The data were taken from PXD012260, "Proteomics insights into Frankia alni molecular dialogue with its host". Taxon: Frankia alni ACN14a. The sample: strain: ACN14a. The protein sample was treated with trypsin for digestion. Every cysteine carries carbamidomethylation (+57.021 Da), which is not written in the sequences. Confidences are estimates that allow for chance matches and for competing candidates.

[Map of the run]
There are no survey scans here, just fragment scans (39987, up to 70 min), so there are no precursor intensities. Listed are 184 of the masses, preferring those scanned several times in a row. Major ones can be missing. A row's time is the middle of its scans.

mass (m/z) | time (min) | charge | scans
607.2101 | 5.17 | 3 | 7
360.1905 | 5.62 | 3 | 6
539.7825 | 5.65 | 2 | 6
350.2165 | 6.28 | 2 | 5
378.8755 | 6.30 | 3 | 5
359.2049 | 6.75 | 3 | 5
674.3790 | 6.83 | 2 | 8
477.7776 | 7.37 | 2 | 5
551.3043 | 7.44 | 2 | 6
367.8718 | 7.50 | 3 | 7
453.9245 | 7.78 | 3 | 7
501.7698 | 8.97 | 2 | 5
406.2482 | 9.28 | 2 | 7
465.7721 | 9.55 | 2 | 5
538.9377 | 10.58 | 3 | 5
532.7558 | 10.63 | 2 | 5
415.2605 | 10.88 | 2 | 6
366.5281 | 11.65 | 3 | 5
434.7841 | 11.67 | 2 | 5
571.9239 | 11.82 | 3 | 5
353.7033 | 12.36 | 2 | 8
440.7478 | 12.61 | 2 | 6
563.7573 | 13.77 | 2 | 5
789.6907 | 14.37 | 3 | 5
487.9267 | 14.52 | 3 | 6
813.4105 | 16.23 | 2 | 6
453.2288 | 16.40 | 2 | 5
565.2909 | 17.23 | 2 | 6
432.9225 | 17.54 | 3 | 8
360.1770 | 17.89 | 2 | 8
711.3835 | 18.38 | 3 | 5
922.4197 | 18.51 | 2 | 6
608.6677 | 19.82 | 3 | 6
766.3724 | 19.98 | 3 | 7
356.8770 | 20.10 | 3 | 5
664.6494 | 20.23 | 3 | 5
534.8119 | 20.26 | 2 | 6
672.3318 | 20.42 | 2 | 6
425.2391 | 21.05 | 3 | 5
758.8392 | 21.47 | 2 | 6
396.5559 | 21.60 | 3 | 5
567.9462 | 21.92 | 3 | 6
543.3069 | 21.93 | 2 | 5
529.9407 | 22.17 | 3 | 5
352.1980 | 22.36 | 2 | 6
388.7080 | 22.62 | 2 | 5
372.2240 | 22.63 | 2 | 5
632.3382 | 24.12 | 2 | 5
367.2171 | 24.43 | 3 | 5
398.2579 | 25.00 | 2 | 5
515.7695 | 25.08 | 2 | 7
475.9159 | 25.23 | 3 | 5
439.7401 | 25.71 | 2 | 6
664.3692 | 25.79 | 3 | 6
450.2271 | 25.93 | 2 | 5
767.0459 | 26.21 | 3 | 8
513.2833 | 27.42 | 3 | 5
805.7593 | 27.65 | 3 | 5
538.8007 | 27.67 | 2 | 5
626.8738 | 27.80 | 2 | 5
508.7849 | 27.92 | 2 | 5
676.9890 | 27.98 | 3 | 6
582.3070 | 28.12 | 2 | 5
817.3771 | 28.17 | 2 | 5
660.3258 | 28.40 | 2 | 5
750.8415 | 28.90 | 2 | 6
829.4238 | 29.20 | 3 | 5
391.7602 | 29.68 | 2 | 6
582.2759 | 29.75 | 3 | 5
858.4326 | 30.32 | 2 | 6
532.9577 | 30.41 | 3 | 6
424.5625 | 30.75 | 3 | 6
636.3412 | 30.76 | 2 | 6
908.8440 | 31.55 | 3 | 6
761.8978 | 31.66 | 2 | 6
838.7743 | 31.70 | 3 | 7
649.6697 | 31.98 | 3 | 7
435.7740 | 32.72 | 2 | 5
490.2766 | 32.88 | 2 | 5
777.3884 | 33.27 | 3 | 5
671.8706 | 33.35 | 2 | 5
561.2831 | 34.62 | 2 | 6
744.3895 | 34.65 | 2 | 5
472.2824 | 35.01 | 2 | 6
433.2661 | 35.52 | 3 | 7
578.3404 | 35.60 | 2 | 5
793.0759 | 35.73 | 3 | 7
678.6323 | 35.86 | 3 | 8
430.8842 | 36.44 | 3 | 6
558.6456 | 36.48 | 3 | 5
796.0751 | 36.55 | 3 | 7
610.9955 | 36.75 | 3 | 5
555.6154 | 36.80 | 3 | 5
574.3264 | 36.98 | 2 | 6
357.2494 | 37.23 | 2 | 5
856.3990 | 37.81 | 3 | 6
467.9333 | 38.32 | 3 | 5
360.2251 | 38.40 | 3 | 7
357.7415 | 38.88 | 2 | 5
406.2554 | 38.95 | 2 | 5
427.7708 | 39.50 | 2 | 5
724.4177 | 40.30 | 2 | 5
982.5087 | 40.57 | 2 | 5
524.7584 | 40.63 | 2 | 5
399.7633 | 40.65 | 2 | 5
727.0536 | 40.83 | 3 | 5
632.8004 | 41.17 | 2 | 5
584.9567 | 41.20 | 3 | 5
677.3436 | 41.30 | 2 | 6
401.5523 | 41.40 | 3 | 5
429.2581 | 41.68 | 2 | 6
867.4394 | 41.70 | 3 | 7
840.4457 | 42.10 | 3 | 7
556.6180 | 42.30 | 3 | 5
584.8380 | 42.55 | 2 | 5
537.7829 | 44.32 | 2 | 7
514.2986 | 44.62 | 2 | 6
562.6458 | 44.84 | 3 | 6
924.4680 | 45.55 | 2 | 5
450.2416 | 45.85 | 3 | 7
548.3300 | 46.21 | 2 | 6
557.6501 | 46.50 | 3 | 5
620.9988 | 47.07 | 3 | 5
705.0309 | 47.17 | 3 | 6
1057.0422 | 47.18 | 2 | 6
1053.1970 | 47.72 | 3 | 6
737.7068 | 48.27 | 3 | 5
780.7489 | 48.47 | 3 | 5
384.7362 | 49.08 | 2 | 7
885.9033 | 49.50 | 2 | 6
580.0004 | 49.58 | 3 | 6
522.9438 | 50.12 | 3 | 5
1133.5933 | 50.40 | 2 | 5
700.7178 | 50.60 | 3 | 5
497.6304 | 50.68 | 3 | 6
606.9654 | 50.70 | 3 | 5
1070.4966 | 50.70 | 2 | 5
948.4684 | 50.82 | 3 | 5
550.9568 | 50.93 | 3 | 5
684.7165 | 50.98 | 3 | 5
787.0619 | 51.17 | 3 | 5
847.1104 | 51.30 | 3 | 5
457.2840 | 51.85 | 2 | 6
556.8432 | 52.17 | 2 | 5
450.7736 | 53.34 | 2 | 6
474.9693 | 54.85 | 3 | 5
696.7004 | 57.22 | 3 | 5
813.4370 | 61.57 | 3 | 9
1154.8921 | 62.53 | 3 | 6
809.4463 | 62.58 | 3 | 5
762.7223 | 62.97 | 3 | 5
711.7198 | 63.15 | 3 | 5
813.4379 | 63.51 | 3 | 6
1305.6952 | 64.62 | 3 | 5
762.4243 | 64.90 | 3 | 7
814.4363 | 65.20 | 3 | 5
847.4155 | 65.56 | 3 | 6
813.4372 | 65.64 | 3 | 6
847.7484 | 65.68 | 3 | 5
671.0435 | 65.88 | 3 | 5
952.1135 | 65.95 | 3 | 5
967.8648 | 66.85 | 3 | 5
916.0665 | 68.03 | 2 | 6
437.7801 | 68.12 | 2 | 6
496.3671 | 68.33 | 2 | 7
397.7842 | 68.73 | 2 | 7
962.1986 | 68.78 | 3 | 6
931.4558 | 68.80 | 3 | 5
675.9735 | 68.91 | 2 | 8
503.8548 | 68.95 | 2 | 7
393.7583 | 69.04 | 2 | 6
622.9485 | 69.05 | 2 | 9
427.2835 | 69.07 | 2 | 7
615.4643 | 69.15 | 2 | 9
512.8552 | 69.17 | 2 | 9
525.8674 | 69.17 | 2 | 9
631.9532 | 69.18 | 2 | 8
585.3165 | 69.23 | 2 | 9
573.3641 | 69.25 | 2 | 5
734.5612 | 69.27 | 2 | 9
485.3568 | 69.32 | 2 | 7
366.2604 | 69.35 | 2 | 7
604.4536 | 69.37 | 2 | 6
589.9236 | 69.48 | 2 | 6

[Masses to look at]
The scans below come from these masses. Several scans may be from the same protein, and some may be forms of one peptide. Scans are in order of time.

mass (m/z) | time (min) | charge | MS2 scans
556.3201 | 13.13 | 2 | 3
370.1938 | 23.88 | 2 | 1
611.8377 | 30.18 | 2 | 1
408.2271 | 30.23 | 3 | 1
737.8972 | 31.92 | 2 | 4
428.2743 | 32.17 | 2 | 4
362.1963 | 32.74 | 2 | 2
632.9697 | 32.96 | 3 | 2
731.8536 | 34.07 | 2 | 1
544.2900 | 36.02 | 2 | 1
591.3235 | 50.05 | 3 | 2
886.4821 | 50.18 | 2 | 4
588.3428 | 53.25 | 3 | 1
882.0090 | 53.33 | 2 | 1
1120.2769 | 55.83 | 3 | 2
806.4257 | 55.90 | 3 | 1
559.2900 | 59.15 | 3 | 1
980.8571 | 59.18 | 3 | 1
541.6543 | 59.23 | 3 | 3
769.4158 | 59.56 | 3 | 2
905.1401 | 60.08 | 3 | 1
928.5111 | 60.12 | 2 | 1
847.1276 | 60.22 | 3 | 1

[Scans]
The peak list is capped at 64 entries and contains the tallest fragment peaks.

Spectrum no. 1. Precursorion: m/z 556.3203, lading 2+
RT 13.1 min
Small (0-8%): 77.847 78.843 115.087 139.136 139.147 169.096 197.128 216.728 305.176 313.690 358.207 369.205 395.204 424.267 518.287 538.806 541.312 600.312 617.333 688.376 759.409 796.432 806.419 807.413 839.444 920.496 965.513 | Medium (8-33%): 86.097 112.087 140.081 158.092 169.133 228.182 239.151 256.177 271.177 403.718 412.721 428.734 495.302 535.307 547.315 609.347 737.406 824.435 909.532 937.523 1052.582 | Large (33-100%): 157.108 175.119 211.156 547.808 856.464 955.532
Peak annotations: {"imm(L/I)": 86.097, "imm(R-NH3)": 112.087, "y1-H2O": 157.108, "y1-NH3": 158.092, "internal-PA": 169.096, "internal-VP-CO": 169.133, "y1": 175.119, "internal-VP": 197.128, "a2": 228.182, "b2-NH3": 239.151, "b2": 256.177, "y2-NH3": 271.177, "b6(2+)": 305.176, "y3-NH3": 358.207, "b7(2+)": 369.205, "b8-H2O(2+)": 403.718, "b8(2+)": 412.721, "b4": 424.267, "y8(2+)": 428.734, "b5": 495.302, "p-H2O(2+)": 547.315, "p-NH3(2+)": 547.808, "y5-NH3": 600.312, "b6": 609.347, "y5": 617.333, "y6": 688.376, "b7": 737.406, "y7": 759.409, "b8-H2O": 806.419, "b8-NH3": 807.413, "b8": 824.435, "y8-NH3": 839.444, "y8": 856.464, "a9": 909.532, "b9-NH3": 920.496, "b9": 937.523, "y9": 955.532}
Sequences that fit:
- RVPAANQSLR, high
From: D-3-phosphoglycerate dehydrogenase (serA, Q0RDI9)

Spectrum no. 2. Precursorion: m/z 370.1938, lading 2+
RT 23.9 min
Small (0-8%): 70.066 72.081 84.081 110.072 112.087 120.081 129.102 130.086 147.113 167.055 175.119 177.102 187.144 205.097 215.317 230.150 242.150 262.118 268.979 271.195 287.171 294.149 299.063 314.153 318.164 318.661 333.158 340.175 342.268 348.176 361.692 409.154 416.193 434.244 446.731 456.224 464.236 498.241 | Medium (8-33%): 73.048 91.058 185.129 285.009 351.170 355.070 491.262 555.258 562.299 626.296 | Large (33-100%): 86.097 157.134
Peak annotations: {"imm(K-NH3)": 84.081, "imm(L/I)": 86.097, "imm(F)": 120.081, "y1-H2O": 129.102, "y1-NH3": 130.086, "y1": 147.113, "a2": 157.134, "internal-GF-CO": 177.102, "b2": 185.129, "internal-GF": 205.097, "y2-CH4SO": 230.150, "b3": 242.150, "internal-GFG": 262.118, "y3-CH4SO": 287.171, "y2": 294.149, "y3-H2O": 333.158, "y3": 351.170, "internal-GFGM(+15.99)": 409.154, "y5-CH4SO": 491.262, "y4": 498.241, "y5": 555.258, "y6-CH4SO": 562.299, "y6": 626.296}
Sequences that fit:
- LAGFGM(+15.99)K, high
From: D-3-phosphoglycerate dehydrogenase (serA, Q0RDI9)

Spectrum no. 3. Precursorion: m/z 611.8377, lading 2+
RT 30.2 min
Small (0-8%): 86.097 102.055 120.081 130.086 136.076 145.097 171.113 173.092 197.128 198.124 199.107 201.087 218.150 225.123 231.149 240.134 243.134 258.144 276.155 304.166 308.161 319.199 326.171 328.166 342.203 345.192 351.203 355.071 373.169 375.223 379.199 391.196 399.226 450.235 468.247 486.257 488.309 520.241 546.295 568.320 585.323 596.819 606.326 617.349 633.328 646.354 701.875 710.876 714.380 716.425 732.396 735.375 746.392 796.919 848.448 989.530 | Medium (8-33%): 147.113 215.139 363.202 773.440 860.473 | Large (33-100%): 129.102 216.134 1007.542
Peak annotations: {"imm(L/I)": 86.097, "imm(E)": 102.055, "imm(F)": 120.081, "y1-H2O": 129.102, "y1-NH3": 130.086, "y1": 147.113, "b2-H2O": 198.124, "b2-NH3": 199.107, "internal-EL-CO": 215.139, "b2": 216.134, "internal-EL-H2O": 225.123, "internal-EL": 243.134, "y2-H2O": 258.144, "y2": 276.155, "internal-VEL": 342.203, "b3-H2O": 345.192, "b3": 363.202, "internal-SGVE": 373.169, "y3": 375.223, "internal-FSGV": 391.196, "internal-GVEL": 399.226, "b4": 450.235, "y4": 488.309, "y10(2+)": 568.320, "b6": 606.326, "y5": 617.349, "y6": 716.425, "y7": 773.440, "b8": 848.448, "y8": 860.473, "y9-H2O": 989.530, "y9": 1007.542}
Sequences that fit:
- SKFSGVELVEK, high
From: D-3-phosphoglycerate dehydrogenase (serA, Q0RDI9)

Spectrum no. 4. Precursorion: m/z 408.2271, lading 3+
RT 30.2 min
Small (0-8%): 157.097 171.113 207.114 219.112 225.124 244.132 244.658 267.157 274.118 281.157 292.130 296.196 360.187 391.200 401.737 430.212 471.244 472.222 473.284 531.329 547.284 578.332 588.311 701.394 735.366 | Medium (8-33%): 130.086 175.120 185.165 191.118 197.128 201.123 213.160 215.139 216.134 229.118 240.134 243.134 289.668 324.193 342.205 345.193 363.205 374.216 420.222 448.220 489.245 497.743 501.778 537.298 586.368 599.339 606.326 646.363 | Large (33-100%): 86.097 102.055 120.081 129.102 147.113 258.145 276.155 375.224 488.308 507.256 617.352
The same neutral mass as scan 3, at another charge and at about the same time. Shared peaks include scan 3's b2, b3, b6, y1, y2, y3, y4 and y5.
Peak annotations: {"imm(L/I)": 86.097, "imm(E)": 102.055, "imm(F)": 120.081, "y1-H2O": 129.102, "y1-NH3": 130.086, "y1": 147.113, "internal-GV": 157.097, "internal-LV-CO": 185.165, "internal-VE-CO": 201.123, "internal-LV": 213.160, "internal-EL-CO": 215.139, "b2": 216.134, "internal-EL-H2O": 225.124, "internal-VE": 229.118, "internal-EL": 243.134, "y4(2+)": 244.658, "y2-H2O": 258.145, "internal-FSG-H2O": 274.118, "y2": 276.155, "internal-FSG": 292.130, "internal-VEL-H2O": 324.193, "internal-VEL": 342.205, "b3-H2O": 345.193, "b3": 363.205, "y3": 375.224, "internal-FSGV": 391.200, "internal-KFSG": 420.222, "internal-ELVE": 471.244, "y4": 488.308, "b5-H2O": 489.245, "b5": 507.256, "a6": 578.332, "b6-H2O": 588.311, "y5-H2O": 599.339, "b6": 606.326, "y5": 617.352, "b7": 735.366}
Sequences that fit:
- SKFSGVELVEK, high
From: D-3-phosphoglycerate dehydrogenase (serA, Q0RDI9)

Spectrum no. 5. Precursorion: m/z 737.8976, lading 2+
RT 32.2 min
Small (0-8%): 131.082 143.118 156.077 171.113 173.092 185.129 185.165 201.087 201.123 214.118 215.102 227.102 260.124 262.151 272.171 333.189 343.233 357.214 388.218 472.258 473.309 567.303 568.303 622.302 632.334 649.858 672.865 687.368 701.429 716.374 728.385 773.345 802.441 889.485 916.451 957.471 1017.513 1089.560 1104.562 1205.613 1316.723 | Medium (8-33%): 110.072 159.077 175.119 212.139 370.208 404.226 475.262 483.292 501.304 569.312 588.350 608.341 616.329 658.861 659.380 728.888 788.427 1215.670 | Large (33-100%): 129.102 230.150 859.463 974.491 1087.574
Peak annotations: {"a2": 131.082, "b2": 159.077, "internal-AT": 173.092, "y1": 175.119, "internal-AL": 185.129, "internal-AE": 201.087, "internal-TK-H2O": 212.139, "internal-AAA": 214.118, "internal-TK": 230.150, "b3": 260.124, "y2": 262.151, "y3": 333.189, "internal-TKI": 343.233, "internal-KID": 357.214, "b4-H2O": 370.208, "b4": 388.218, "y4": 404.226, "a5": 473.309, "y5": 475.262, "b5-H2O": 483.292, "b5": 501.304, "y6": 588.350, "y12(2+)": 608.341, "b6": 616.329, "y13-H2O(2+)": 649.858, "y13(2+)": 658.861, "y7": 659.380, "b7": 687.368, "p-H2O(2+)": 728.888, "y8": 788.427, "y9": 859.463, "y10-NH3": 957.471, "y10": 974.491, "y11": 1087.574, "y12": 1215.670, "y13": 1316.723}
Sequences that fit:
- SATKIDAEALAAASR, high
From: D-3-phosphoglycerate dehydrogenase (serA, Q0RDI9)

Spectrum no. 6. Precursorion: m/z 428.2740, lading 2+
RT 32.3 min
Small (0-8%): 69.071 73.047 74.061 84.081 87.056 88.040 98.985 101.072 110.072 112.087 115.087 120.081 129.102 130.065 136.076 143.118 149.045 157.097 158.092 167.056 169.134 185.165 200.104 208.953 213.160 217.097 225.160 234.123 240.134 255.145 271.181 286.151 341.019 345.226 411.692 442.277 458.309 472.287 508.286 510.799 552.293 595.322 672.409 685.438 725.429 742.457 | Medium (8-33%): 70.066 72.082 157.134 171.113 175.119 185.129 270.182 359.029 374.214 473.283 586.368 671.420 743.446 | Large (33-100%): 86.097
Peak annotations: {"imm(V)": 72.082, "imm(L/I)": 86.097, "imm(Q)": 101.072, "imm(R-NH3)": 112.087, "internal-GV-CO": 129.102, "a2": 143.118, "internal-GV": 157.097, "y1-NH3": 158.092, "b2": 171.113, "y1": 175.119, "internal-VL-CO": 185.165, "internal-AQ": 200.104, "internal-VL": 213.160, "b3": 270.182, "y2-NH3": 286.151, "y3": 374.214, "y4": 473.283, "y5": 586.368, "y6": 685.438, "y7-NH3": 725.429, "y7": 742.457}
Sequences that fit:
- IGVLVAQR, high
From: D-3-phosphoglycerate dehydrogenase (serA, Q0RDI9)

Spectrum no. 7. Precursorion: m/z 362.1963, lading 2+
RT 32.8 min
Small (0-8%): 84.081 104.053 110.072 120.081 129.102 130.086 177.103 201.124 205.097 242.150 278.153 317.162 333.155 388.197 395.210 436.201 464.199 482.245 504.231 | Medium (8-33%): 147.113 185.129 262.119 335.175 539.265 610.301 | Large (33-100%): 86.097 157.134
Compared with scan 2, this peptide measures about 16.00 Da lighter. The peaks in common include that scan's b2, b3 and y1. Shifted by that mass: that scan's y2 to 278.153, y3 to 335.175, y4 to 482.245, y5 to 539.265, y6 to 610.301.
Peak annotations: {"imm(K-NH3)": 84.081, "imm(L/I)": 86.097, "imm(M)": 104.053, "imm(F)": 120.081, "y1-H2O": 129.102, "y1-NH3": 130.086, "y1": 147.113, "a2": 157.134, "internal-GF-CO": 177.103, "b2": 185.129, "internal-GF": 205.097, "b3": 242.150, "internal-GFG": 262.119, "y2": 278.153, "y3-H2O": 317.162, "internal-AGFG": 333.155, "y3": 335.175, "y4": 482.245, "y5": 539.265, "y6": 610.301}
Sequences that fit:
- LAGFGMK, high
From: D-3-phosphoglycerate dehydrogenase (serA, Q0RDI9)

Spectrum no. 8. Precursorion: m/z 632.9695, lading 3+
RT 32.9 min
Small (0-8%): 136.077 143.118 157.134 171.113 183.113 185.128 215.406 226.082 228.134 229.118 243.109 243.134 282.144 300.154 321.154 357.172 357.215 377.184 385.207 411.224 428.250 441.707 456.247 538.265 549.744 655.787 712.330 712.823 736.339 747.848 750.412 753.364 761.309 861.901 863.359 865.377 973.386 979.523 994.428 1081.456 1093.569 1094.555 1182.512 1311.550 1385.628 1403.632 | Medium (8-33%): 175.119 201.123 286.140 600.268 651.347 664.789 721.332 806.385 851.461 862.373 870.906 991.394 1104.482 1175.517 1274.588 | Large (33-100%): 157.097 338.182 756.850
Peak annotations: {"imm(Y)": 136.077, "b2": 157.097, "internal-AL-CO": 157.134, "y1": 175.119, "internal-AL": 185.128, "internal-VE-CO": 201.123, "internal-VE": 229.118, "internal-LE": 243.134, "internal-EVA-H2O": 282.144, "b3": 286.140, "internal-EVA": 300.154, "y2-NH3": 321.154, "y2": 338.182, "a4": 357.215, "y6(2+)": 377.184, "b4": 385.207, "a5": 428.250, "y7(2+)": 441.707, "b5": 456.247, "y9(2+)": 549.744, "y10(2+)": 600.268, "y11-H2O(2+)": 655.787, "y11(2+)": 664.789, "y12-H2O(2+)": 712.330, "y12-NH3(2+)": 712.823, "y12(2+)": 721.332, "y6-NH3": 736.339, "y13-H2O(2+)": 747.848, "y6": 753.364, "y13(2+)": 756.850, "y14(2+)": 806.385, "b16(2+)": 861.901, "y7-NH3": 865.377, "y15(2+)": 870.906, "y8-NH3": 994.428, "y9-NH3": 1081.456, "y10-NH3": 1182.512, "y11-NH3": 1311.550}
Sequences that fit:
- GVEVALETSEEGSRDYR, high
From: D-3-phosphoglycerate dehydrogenase (serA, Q0RDI9)
Likely co-fragmented peptide: AVNQTVIAEYR, charge 2, m/z 632.34; its peaks: b2 171.113, y4 538.265, y5 651.347, y6 750.412, y7 851.461, y8 979.523, y9 1093.569

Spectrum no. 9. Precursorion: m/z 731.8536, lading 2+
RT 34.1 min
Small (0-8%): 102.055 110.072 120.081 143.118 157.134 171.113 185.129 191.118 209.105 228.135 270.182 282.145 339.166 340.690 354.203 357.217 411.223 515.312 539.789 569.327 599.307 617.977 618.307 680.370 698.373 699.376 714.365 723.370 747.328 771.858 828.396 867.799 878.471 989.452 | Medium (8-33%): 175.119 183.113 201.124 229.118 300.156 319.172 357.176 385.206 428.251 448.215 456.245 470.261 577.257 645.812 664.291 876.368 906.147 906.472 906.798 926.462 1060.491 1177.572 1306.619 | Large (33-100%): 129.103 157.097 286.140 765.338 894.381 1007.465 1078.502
Compared with scan 8, the neutral mass is about 434.19 Da lighter. Shared peaks include that scan's b2, b3, b4, b5 and y1. Moved by the same mass: that scan's y6 to 319.172 (y3 here).
Peak annotations: {"imm(E)": 102.055, "a2": 129.103, "internal-VA-CO": 143.118, "b2": 157.097, "internal-AL-CO": 157.134, "internal-VA": 171.113, "y1": 175.119, "internal-AL": 185.129, "internal-VE-CO": 201.124, "internal-VE": 229.118, "internal-EVA-H2O": 282.145, "b3": 286.140, "internal-EVA": 300.156, "y3": 319.172, "b4": 385.206, "a5": 428.251, "y4": 448.215, "b5": 456.245, "b6": 569.327, "y5": 577.257, "y6": 664.291, "b7": 698.373, "y7-H2O": 747.328, "y7": 765.338, "y8-H2O": 876.368, "y8": 894.381, "y9-H2O": 989.452, "y9": 1007.465, "y10-H2O": 1060.491, "y10": 1078.502, "y11": 1177.572, "y12": 1306.619}
Sequences that fit:
- GVEVALETSEEGSR, high
From: D-3-phosphoglycerate dehydrogenase (serA, Q0RDI9)

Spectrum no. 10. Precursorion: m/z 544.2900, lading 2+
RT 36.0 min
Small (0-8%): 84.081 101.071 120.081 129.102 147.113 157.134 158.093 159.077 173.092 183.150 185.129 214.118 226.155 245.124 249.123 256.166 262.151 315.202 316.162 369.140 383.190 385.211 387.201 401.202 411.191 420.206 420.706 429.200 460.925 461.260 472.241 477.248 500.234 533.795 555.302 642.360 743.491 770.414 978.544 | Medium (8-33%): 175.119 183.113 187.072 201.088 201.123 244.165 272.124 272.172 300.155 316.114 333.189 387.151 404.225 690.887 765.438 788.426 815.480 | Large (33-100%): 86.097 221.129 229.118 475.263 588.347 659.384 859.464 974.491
Against scan 5, this peptide measures about 387.22 Da lighter. The peaks in common include scan 5's y3, y4, y5, y6, y7, y8, y9 and y10. Shifted by that mass: scan 5's b6 to 229.118 (b2 here), b7 to 300.155 (b3 here).
Peak annotations: {"imm(L/I)": 86.097, "internal-AL-CO": 157.134, "y1-NH3": 158.093, "internal-AS": 159.077, "internal-AE-CO": 173.092, "y1": 175.119, "internal-AL": 185.129, "internal-DA": 187.072, "internal-AE": 201.088, "a2": 201.123, "internal-AAA": 214.118, "b2": 229.118, "y2-NH3": 245.124, "internal-ALA": 256.166, "y2": 262.151, "internal-AEA": 272.124, "b3": 300.155, "internal-DAE": 316.114, "y3-NH3": 316.162, "y3": 333.189, "internal-AEAL": 385.211, "internal-DAEA": 387.151, "y4-NH3": 387.201, "a4": 401.202, "y4": 404.225, "b4-H2O": 411.191, "b4": 429.200, "a5": 472.241, "y5": 475.263, "b5": 500.234, "y6": 588.347, "y7-NH3": 642.360, "y7": 659.384, "y8-H2O": 770.414, "y8": 788.426, "y9": 859.464, "y10": 974.491}
Sequences that fit:
- IDAEALAAASR, high
From: D-3-phosphoglycerate dehydrogenase (serA, Q0RDI9)

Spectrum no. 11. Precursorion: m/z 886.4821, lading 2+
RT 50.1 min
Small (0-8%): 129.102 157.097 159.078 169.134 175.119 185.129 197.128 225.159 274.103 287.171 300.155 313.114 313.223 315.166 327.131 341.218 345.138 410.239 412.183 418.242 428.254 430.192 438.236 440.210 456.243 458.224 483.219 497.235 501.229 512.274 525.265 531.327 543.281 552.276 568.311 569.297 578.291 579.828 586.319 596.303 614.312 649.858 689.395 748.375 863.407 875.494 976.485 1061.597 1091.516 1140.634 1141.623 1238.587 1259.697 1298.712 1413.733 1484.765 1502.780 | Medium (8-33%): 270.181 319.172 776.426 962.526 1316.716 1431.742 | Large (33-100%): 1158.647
Peak annotations: {"a2": 129.102, "b2": 157.097, "internal-PV-CO": 169.134, "y1": 175.119, "internal-LA": 185.129, "internal-PV": 197.128, "b3": 270.181, "internal-DGT": 274.103, "internal-LAD": 300.155, "a4": 313.223, "y3": 319.172, "b4": 341.218, "internal-ADGT": 345.138, "y4": 418.242, "b5-H2O": 438.236, "b5": 456.243, "y5": 531.327, "y12(2+)": 579.828, "a7": 586.319, "b7-H2O": 596.303, "b7": 614.312, "y14-H2O(2+)": 649.858, "y7": 689.395, "y8": 776.426, "y9": 875.494, "y10": 962.526, "y11": 1061.597, "y12-H2O": 1140.634, "y12-NH3": 1141.623, "y12": 1158.647, "y13": 1259.697, "y14-H2O": 1298.712, "y14": 1316.716, "y15-H2O": 1413.733, "y15": 1431.742, "y16-H2O": 1484.765, "y16": 1502.780}
Sequences that fit:
- GVLADGTPVSVSGTLVGSR, high
From: D-3-phosphoglycerate dehydrogenase (serA, Q0RDI9)
Likely co-fragmented peptide: STTGADFDLDASAIACR, charge 2, m/z 885.90; its peaks: y7 748.375, y8 863.407, y9 976.485, y10 1091.516, y11 1238.587

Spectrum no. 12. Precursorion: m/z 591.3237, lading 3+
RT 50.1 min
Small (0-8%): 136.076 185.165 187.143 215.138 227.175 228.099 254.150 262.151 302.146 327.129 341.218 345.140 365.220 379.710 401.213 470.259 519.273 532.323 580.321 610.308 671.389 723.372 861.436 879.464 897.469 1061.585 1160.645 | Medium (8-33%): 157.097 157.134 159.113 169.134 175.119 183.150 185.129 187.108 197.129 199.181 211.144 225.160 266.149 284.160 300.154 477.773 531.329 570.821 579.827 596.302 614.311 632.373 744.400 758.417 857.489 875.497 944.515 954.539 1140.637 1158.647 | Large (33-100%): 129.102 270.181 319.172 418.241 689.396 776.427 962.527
The same neutral mass as scan 11, at another charge and at about the same time. Shared peaks include scan 11's y4, y5, y7, y8, y9, y10, y12 and y12(2+).
Peak annotations: {"a2": 129.102, "b2": 157.097, "internal-LA-CO": 157.134, "internal-VS-CO": 159.113, "internal-PV-CO": 169.134, "y1": 175.119, "internal-LA": 185.129, "internal-VS": 187.108, "internal-TL-CO": 187.143, "internal-PV": 197.129, "internal-TL": 215.138, "y2": 262.151, "internal-PVS-H2O": 266.149, "b3": 270.181, "internal-PVS": 284.160, "internal-LAD": 300.154, "y3-NH3": 302.146, "y3": 319.172, "b4": 341.218, "internal-ADGT": 345.140, "y8-H2O(2+)": 379.710, "y4-NH3": 401.213, "y4": 418.241, "internal-PVSVS": 470.259, "y5": 531.329, "y12-H2O(2+)": 570.821, "y12(2+)": 579.827, "b7-H2O": 596.302, "b7": 614.311, "y6": 632.373, "y7-H2O": 671.389, "y7": 689.396, "y8-H2O": 758.417, "y8": 776.427, "y9-H2O": 857.489, "y9": 875.497, "b10-H2O": 879.464, "b10": 897.469, "y10-H2O": 944.515, "y10": 962.527, "y12-H2O": 1140.637, "y12": 1158.647}
Sequences that fit:
- GVLADGTPVSVSGTLVGSR, high
From: D-3-phosphoglycerate dehydrogenase (serA, Q0RDI9)

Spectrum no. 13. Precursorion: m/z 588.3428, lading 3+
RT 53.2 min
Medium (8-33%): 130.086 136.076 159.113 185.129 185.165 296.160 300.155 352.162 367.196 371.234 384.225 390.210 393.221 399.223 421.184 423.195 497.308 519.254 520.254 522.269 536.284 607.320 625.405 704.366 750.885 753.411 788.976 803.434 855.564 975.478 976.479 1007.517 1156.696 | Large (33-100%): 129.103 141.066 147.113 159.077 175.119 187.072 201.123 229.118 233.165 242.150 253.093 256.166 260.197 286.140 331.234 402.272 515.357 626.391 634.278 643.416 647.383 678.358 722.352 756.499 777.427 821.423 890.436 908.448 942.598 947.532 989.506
Peak annotations: {"y1-H2O": 129.103, "y1-NH3": 130.086, "y1": 147.113, "a2": 159.077, "internal-IA": 185.129, "b2": 187.072, "internal-LQ": 242.150, "internal-HD": 253.093, "internal-LAA": 256.166, "y2": 260.197, "b3": 300.155, "y3": 331.234, "internal-VHD": 352.162, "internal-QLAA": 384.225, "y4": 402.272, "y5": 515.357, "b6": 607.320, "y6-NH3": 626.391, "y6": 643.416, "y12(2+)": 647.383, "b7": 722.352, "y7": 756.499, "y15(2+)": 788.976, "b8": 821.423, "y8": 855.564, "b9-H2O": 890.436, "b9": 908.448, "y9": 942.598, "b10-H2O": 989.506, "b10": 1007.517, "y11": 1156.696}
Sequences that fit:
- GEIAVHDVSVLQLAALK, high
From: D-3-phosphoglycerate dehydrogenase (serA, Q0RDI9)
Likely co-fragmented peptide: FLPDKAIDLIDEAGSR, charge 3, m/z 587.31; its peaks: y1 175.119, y4 390.210, y5 519.254, y6 634.278, y9 975.478

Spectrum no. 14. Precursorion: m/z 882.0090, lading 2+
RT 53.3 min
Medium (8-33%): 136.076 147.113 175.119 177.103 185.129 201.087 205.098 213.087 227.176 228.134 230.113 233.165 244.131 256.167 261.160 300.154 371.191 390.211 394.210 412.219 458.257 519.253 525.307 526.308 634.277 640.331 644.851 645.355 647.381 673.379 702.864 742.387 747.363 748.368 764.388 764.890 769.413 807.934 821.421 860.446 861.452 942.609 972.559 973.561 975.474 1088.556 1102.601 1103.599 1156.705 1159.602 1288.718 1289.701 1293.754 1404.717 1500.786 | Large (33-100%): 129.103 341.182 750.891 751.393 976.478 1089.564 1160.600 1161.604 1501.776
Same neutral mass as scan 13, in a different charge state and at about the same time. The peaks in common include that scan's b3, b8, y1, y9, y11 and y12(2+).
Peak annotations: {"y1-H2O": 129.103, "y1": 147.113, "b3": 300.154, "b4": 371.191, "y12(2+)": 647.381, "b8": 821.421, "y9": 942.609, "b11-H2O": 1102.601, "b11-H2O isotope": 1103.599, "y11": 1156.705, "y12": 1293.754}
Sequences that fit:
- GEIAVHDVSVLQLAALK, fairly high
From: D-3-phosphoglycerate dehydrogenase (serA, Q0RDI9)

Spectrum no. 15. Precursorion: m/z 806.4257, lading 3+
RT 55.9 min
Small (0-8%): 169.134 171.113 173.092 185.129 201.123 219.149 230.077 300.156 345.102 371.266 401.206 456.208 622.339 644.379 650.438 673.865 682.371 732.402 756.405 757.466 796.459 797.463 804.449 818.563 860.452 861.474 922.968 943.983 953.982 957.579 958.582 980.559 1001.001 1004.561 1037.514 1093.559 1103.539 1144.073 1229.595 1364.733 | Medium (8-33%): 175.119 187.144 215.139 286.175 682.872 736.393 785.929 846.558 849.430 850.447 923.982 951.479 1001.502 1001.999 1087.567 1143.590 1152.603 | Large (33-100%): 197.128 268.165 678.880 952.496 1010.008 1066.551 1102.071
Peak annotations: {"internal-TA": 173.092, "y1": 175.119, "internal-AI": 185.129, "a2": 187.144, "b2-H2O": 197.128, "b2": 215.139, "b3-H2O": 268.165, "b3": 286.175, "internal-AID": 300.156, "internal-TAID": 401.206, "y10(2+)": 622.339, "y11(2+)": 678.880, "y12(2+)": 736.393, "y13(2+)": 785.929, "y14(2+)": 850.447, "y7": 861.474, "y15(2+)": 923.982, "y16-NH3(2+)": 943.983, "y16(2+)": 952.496, "y17-H2O(2+)": 1001.001, "y17-NH3(2+)": 1001.502, "y17-NH3(2+) isotope": 1001.999, "y17(2+)": 1010.008, "y18(2+)": 1066.551, "y9": 1087.567, "y19-NH3(2+)": 1093.559, "y19(2+)": 1102.071, "y20-H2O(2+)": 1143.590, "y20-NH3(2+)": 1144.073, "y20(2+)": 1152.603}
Sequences that fit:
- ITAIDGFEVDIRPEAHLAFFR, high
From: D-3-phosphoglycerate dehydrogenase (serA, Q0RDI9)
Likely co-fragmented peptide: IGRLPIPVPSGVDITVEGATVTVK, charge 3, m/z 806.80; its peaks: b2 171.113, b6 650.438, y8 804.449, b8 846.558, y10 1004.561

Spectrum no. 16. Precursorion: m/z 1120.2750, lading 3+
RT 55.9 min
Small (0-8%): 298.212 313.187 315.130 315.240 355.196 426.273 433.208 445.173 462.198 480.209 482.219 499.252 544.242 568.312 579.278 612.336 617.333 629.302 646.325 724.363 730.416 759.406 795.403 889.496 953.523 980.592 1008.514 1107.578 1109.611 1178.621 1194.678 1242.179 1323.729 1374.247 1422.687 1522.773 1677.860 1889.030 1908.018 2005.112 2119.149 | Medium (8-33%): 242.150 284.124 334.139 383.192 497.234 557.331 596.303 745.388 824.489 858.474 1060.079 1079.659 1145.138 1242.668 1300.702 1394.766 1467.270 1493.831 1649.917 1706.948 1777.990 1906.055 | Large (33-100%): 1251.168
Peak annotations: {"internal-LQ": 242.150, "internal-PDA": 284.124, "b3": 298.212, "internal-ALQ": 313.187, "internal-QGE": 315.130, "internal-GEF": 334.139, "internal-VPDA": 383.192, "b4": 426.273, "internal-GEFV": 433.208, "internal-QGEF": 462.198, "internal-PDAVN": 497.234, "y5": 557.331, "internal-PDAVNV": 596.303, "b6": 612.336, "b7": 759.406, "y8": 824.489, "b8": 858.474, "y18(2+)": 889.496, "y19(2+)": 953.523, "y9": 980.592, "y21(2+)": 1060.079, "y10": 1079.659, "y22(2+)": 1109.611, "y23(2+)": 1145.138, "y11": 1194.678, "y25-H2O(2+)": 1242.179, "y25-NH3(2+)": 1242.668, "y25(2+)": 1251.168, "y26(2+)": 1300.702, "y12": 1323.729, "y27(2+)": 1374.247, "y13": 1394.766, "y29(2+)": 1467.270, "y14": 1493.831, "y30-NH3(2+)": 1522.773, "y16": 1649.917, "y17": 1706.948, "y18": 1777.990, "y19-NH3": 1889.030, "y19": 1906.055, "y20": 2005.112, "y21": 2119.149}
Sequences that fit:
- LALQGEFVPDAVNVQAGGVVAEDVRPGLPLAEK, high
From: D-3-phosphoglycerate dehydrogenase (serA, Q0RDI9)

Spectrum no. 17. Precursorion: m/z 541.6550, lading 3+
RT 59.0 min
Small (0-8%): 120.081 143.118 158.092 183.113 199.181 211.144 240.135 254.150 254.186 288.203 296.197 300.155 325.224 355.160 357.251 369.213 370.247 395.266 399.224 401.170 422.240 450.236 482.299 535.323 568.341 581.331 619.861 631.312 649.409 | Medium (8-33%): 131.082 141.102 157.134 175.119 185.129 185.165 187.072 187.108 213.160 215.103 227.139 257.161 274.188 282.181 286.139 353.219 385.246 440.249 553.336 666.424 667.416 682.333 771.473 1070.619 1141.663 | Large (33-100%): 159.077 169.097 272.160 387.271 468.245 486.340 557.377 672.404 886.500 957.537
Peak annotations: {"a2": 131.082, "internal-PA-CO": 141.102, "internal-AL-CO": 157.134, "y1-NH3": 158.092, "b2": 159.077, "internal-PA": 169.097, "y1": 175.119, "internal-AL": 185.129, "internal-VI-CO": 185.165, "internal-AD": 187.072, "internal-DV-CO": 187.108, "internal-LP": 211.144, "internal-VI": 213.160, "internal-DV": 215.103, "b3-H2O": 254.150, "y2-NH3": 257.161, "b3": 272.160, "y2": 274.188, "internal-LPA": 282.181, "internal-ADV": 286.139, "internal-IAD": 300.155, "internal-PAIA": 353.219, "a4": 357.251, "y3-NH3": 370.247, "b4": 385.246, "y3": 387.271, "internal-ALLP": 395.266, "internal-IADV": 399.224, "internal-ADVD": 401.170, "internal-PAIAD": 468.245, "b5": 482.299, "y4": 486.340, "b6-H2O": 535.323, "b6": 553.336, "y5": 557.377, "y12(2+)": 619.861, "b7": 666.424, "y6": 672.404, "y7": 771.473, "y8": 886.500, "y9": 957.537, "y10": 1070.619, "y11": 1141.663}
Sequences that fit:
- SALLPAIADVDAVIVR, high
From: D-3-phosphoglycerate dehydrogenase (serA, Q0RDI9)

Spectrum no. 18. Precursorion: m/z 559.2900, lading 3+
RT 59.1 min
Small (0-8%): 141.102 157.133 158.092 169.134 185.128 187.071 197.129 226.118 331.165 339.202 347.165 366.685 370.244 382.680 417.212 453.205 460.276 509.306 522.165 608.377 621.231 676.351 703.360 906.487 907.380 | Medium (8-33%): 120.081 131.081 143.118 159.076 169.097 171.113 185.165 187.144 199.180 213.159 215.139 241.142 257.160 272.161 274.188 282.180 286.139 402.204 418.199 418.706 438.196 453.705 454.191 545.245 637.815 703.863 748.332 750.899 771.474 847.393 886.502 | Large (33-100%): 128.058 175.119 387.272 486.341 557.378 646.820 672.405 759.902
Relative to scan 17, this peptide measures about 52.90 Da heavier. The peaks in common include scan 17's b3, y1, y2, y3, y4, y5, y6 and y7.
Peak annotations: {"a2": 131.081, "internal-PA-CO": 141.102, "internal-AV-CO": 143.118, "internal-AL-CO": 157.133, "y1-NH3": 158.092, "b2": 159.076, "internal-PA": 169.097, "internal-AV": 171.113, "y1": 175.119, "internal-AL": 185.128, "internal-VI-CO": 185.165, "internal-DA": 187.071, "internal-VI": 213.159, "y2-NH3": 257.160, "b3": 272.161, "y2": 274.188, "internal-LPA": 282.180, "internal-VDA": 286.139, "y3-NH3": 370.244, "y3": 387.272, "y4": 486.341, "y5": 557.378, "y6": 672.405, "y7": 771.474}
Sequences that fit:
- SALLPAIADVDAVIVR and an iron(III) ion in place of three protons (+52.911 Da), position not fixed by the fragments, fairly high
From: D-3-phosphoglycerate dehydrogenase (serA, Q0RDI9)

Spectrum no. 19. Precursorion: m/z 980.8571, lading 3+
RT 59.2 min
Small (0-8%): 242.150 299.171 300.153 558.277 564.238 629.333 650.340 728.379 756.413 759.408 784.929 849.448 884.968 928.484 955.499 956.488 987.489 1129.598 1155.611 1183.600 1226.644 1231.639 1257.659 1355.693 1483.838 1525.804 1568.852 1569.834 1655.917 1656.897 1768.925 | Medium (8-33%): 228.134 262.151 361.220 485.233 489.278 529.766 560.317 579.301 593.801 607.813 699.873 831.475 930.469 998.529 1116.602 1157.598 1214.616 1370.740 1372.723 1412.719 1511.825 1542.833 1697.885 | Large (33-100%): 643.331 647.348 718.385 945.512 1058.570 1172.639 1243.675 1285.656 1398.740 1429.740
Peak annotations: {"internal-NI": 228.134, "internal-GAL": 242.150, "y2": 262.151, "internal-ANI": 299.171, "y3": 361.220, "y4": 489.278, "b10(2+)": 529.766, "y5": 560.317, "b4": 564.238, "b11(2+)": 579.301, "b12(2+)": 607.813, "y6-H2O": 629.333, "b13(2+)": 643.331, "y6": 647.348, "b14(2+)": 699.873, "y7": 718.385, "b15(2+)": 756.413, "b16(2+)": 784.929, "y8": 831.475, "b17(2+)": 849.448, "b18(2+)": 884.968, "y9-NH3": 928.484, "b8": 930.469, "y9": 945.512, "b9": 987.489, "b20(2+)": 998.529, "a11": 1129.598, "y11-NH3": 1155.611, "b11": 1157.598, "y11": 1172.639, "b12": 1214.616, "b25(2+)": 1226.644, "y12": 1243.675, "a13": 1257.659, "b13": 1285.656, "y13-NH3": 1355.693, "a14": 1370.740, "y13": 1372.723, "b14": 1398.740, "y14-NH3": 1412.719, "y14": 1429.740, "a15": 1483.838, "b15": 1511.825, "y15-NH3": 1525.804, "y15": 1542.833, "b16": 1568.852, "y16": 1655.917, "b17": 1697.885, "b18": 1768.925}
Sequences that fit:
- YEDRPGIVGAVGALLGEANINIASAQVSR, high
From: D-3-phosphoglycerate dehydrogenase (serA, Q0RDI9)

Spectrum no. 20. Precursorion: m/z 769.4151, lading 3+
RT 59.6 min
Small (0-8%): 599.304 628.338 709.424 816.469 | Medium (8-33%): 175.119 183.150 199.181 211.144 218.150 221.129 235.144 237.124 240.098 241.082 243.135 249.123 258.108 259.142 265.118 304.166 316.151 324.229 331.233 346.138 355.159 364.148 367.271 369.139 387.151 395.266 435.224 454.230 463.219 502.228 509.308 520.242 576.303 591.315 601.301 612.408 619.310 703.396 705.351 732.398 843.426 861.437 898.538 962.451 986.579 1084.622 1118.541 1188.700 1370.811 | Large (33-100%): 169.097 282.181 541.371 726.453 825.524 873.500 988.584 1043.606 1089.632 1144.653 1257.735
Peak annotations: {"internal-AP": 169.097, "internal-PL-CO": 183.150, "internal-PL": 211.144, "y2": 218.150, "internal-FT-CO": 221.129, "internal-TY-CO": 237.124, "internal-EQ-H2O": 240.098, "internal-IE": 243.135, "internal-FT": 249.123, "internal-EQ": 258.108, "internal-TY": 265.118, "internal-APL": 282.181, "b3": 304.166, "internal-TDV": 316.151, "internal-PLL": 324.229, "y3": 331.233, "internal-FTD-H2O": 346.138, "internal-FTD": 364.148, "internal-EEQ-H2O": 369.139, "internal-EEQ": 387.151, "internal-APLL": 395.266, "internal-VFTD": 463.219, "b5-H2O": 502.228, "b5": 520.242, "y5": 541.371, "a6": 591.315, "b6-H2O": 601.301, "y6": 612.408, "b6": 619.310, "y7-NH3": 709.424, "y7": 726.453, "b7": 732.398, "y8": 825.524, "b8-H2O": 843.426, "b8": 861.437, "y9": 988.584, "y10": 1089.632, "b10": 1118.541, "y11": 1188.700}
Sequences that fit:
- GVFTDVIEEQVTYVNAPLLAK, high
From: D-3-phosphoglycerate dehydrogenase (serA, Q0RDI9)
Likely co-fragmented peptide: ADPAVWPLLLDATR, charge 2, m/z 769.42; its peaks: y1 175.119, b4 355.159, b5 454.230, y8 898.538, y9 1084.622

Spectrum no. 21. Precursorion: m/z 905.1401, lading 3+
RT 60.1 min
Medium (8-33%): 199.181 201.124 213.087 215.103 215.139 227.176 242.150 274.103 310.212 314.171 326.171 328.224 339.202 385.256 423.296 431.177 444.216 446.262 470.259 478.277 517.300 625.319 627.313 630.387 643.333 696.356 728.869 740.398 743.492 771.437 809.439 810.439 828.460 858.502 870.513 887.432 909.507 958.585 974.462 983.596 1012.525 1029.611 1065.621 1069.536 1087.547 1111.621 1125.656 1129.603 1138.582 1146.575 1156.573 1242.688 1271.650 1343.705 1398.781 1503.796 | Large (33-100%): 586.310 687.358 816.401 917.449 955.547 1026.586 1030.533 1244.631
Peak annotations: {"y2-NH3": 201.124, "b2": 242.150, "internal-EAL": 314.171, "internal-PDI": 326.171, "internal-AVAP": 339.202, "internal-SLDD": 431.177, "y4": 446.262, "y9(2+)": 478.277, "y5": 517.300, "internal-PDILAD": 625.319, "b7": 627.313, "y6": 630.387, "b8": 740.398, "y8": 858.502, "b9": 887.432, "y9": 955.547, "b10": 974.462, "y10": 1026.586, "b11-H2O": 1069.536, "b11": 1087.547, "y11": 1125.656, "b12-H2O": 1156.573}
Sequences that fit:
- IQAGGEALM(+15.99)SLSLDDAVAPDILADIAK, high
From: D-3-phosphoglycerate dehydrogenase (serA, Q0RDI9)
Likely co-fragmented peptide: LITIAGDGSVASADVVDVLTETPAGWR, charge 3, m/z 905.14; its peaks: b2 227.176, b3 328.224, y5 586.310, y6 687.358, y7 816.401, y8 917.449, y9 1030.533, y10 1129.603, y11 1244.631, b14 1271.650, y12 1343.705

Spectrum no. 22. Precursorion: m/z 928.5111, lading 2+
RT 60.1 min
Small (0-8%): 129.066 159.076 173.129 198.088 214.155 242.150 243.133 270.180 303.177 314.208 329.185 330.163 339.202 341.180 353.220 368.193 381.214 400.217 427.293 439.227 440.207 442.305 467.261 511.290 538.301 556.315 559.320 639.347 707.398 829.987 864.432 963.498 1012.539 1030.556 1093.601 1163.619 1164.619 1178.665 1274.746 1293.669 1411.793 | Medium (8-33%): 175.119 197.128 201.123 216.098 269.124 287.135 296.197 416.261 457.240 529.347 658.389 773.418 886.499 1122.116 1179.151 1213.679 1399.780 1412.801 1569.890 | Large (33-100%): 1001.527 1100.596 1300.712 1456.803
Peak annotations: {"b2": 159.076, "internal-SL-CO": 173.129, "y1": 175.119, "internal-SQ-H2O": 198.088, "internal-SL": 201.123, "internal-QL-CO": 214.155, "internal-SQ": 216.098, "internal-QL": 242.150, "internal-EL": 243.133, "b3-H2O": 269.124, "internal-LGV": 270.180, "b3": 287.135, "y2": 303.177, "internal-SQL": 329.185, "b4": 400.217, "y3": 416.261, "b5-H2O": 439.227, "b5": 457.240, "y4": 529.347, "b6-H2O": 538.301, "b6": 556.315, "y5": 658.389, "y6": 773.418, "y7": 886.499, "y8": 1001.527, "y9": 1100.596, "y10": 1213.679, "y11": 1300.712, "y12": 1399.780, "y13": 1456.803, "y14": 1569.890}
Sequences that fit:
- ASQLGVSLVDLDELLQR, high
From: D-3-phosphoglycerate dehydrogenase (serA, Q0RDI9)

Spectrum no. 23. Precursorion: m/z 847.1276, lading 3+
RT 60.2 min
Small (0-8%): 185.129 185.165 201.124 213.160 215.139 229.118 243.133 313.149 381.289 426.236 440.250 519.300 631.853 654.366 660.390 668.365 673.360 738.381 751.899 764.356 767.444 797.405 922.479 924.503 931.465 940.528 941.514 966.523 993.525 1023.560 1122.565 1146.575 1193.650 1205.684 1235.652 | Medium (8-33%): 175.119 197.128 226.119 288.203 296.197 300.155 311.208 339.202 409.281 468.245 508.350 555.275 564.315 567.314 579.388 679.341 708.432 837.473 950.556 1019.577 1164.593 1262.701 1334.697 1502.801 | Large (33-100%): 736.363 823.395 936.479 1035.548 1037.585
Peak annotations: {"y1": 175.119, "internal-VL-CO": 185.165, "b2": 197.128, "internal-LS": 201.124, "internal-VL": 213.160, "internal-EL-CO": 215.139, "internal-PAG": 226.119, "internal-EV": 229.118, "internal-EL": 243.133, "y2": 288.203, "b3": 296.197, "internal-VAE": 300.155, "internal-SPAG": 313.149, "internal-PAGL": 339.202, "a4": 381.289, "b4": 409.281, "internal-PAGLE": 468.245, "b5": 508.350, "y4": 564.315, "internal-PAGLEV": 567.314, "b6": 579.388, "y5": 679.341, "b7": 708.432, "y6": 736.363, "y14(2+)": 751.899, "y7": 823.395, "b8": 837.473, "y8": 936.479, "b9": 950.556, "b10-H2O": 1019.577, "y9": 1035.548, "b10": 1037.585, "y10-H2O": 1146.575, "y10": 1164.593, "b12": 1205.684, "b13": 1262.701, "y12": 1334.697}
Sequences that fit:
- PVVLVAEELSPAGLEVLSGDFELR, high
From: D-3-phosphoglycerate dehydrogenase (serA, Q0RDI9)

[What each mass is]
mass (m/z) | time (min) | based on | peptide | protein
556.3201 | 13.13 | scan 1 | RVPAANQSLR | serA
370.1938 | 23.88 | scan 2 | LAGFGM(+15.99)K | serA
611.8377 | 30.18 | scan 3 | SKFSGVELVEK | serA
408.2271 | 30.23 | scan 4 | SKFSGVELVEK | serA
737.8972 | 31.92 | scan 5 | SATKIDAEALAAASR | serA
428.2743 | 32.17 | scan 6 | IGVLVAQR | serA
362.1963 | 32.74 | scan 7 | LAGFGMK | serA
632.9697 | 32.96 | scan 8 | GVEVALETSEEGSRDYR | serA
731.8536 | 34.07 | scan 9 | GVEVALETSEEGSR | serA
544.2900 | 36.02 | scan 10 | IDAEALAAASR | serA
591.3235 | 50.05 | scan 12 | GVLADGTPVSVSGTLVGSR | serA
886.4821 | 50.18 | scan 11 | GVLADGTPVSVSGTLVGSR | serA
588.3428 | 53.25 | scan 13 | GEIAVHDVSVLQLAALK | serA
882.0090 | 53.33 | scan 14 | GEIAVHDVSVLQLAALK | serA
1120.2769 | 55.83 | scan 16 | LALQGEFVPDAVNVQAGGVVAEDVRPGLPLAEK | serA
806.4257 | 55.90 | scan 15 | ITAIDGFEVDIRPEAHLAFFR | serA
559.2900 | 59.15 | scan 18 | SALLPAIADVDAVIVR plus an iron(III) ion in place of three protons (+52.911 Da), site not determined | serA
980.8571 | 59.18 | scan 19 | YEDRPGIVGAVGALLGEANINIASAQVSR | serA
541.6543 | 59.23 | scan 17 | SALLPAIADVDAVIVR | serA
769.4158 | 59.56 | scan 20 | GVFTDVIEEQVTYVNAPLLAK | serA
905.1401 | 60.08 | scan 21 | IQAGGEALM(+15.99)SLSLDDAVAPDILADIAK | serA
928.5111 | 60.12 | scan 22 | ASQLGVSLVDLDELLQR | serA
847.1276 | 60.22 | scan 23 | PVVLVAEELSPAGLEVLSGDFELR | serA

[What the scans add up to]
- Scans 1, 2, 3, 4, 5, 6, 7, 8, 9, 10, 11, 12, 13, 14, 15, 16, 17, 18, 19, 20, 21, 22 and 23: 18 peptides of D-3-phosphoglycerate dehydrogenase (serA, Q0RDI9). These scans cover residues 2-25, 33-63, 114-123, 130-140, 150-164, 177-193, 299-331, 353-390, 393-409, 416-434 and 439-515 of its 530 residues.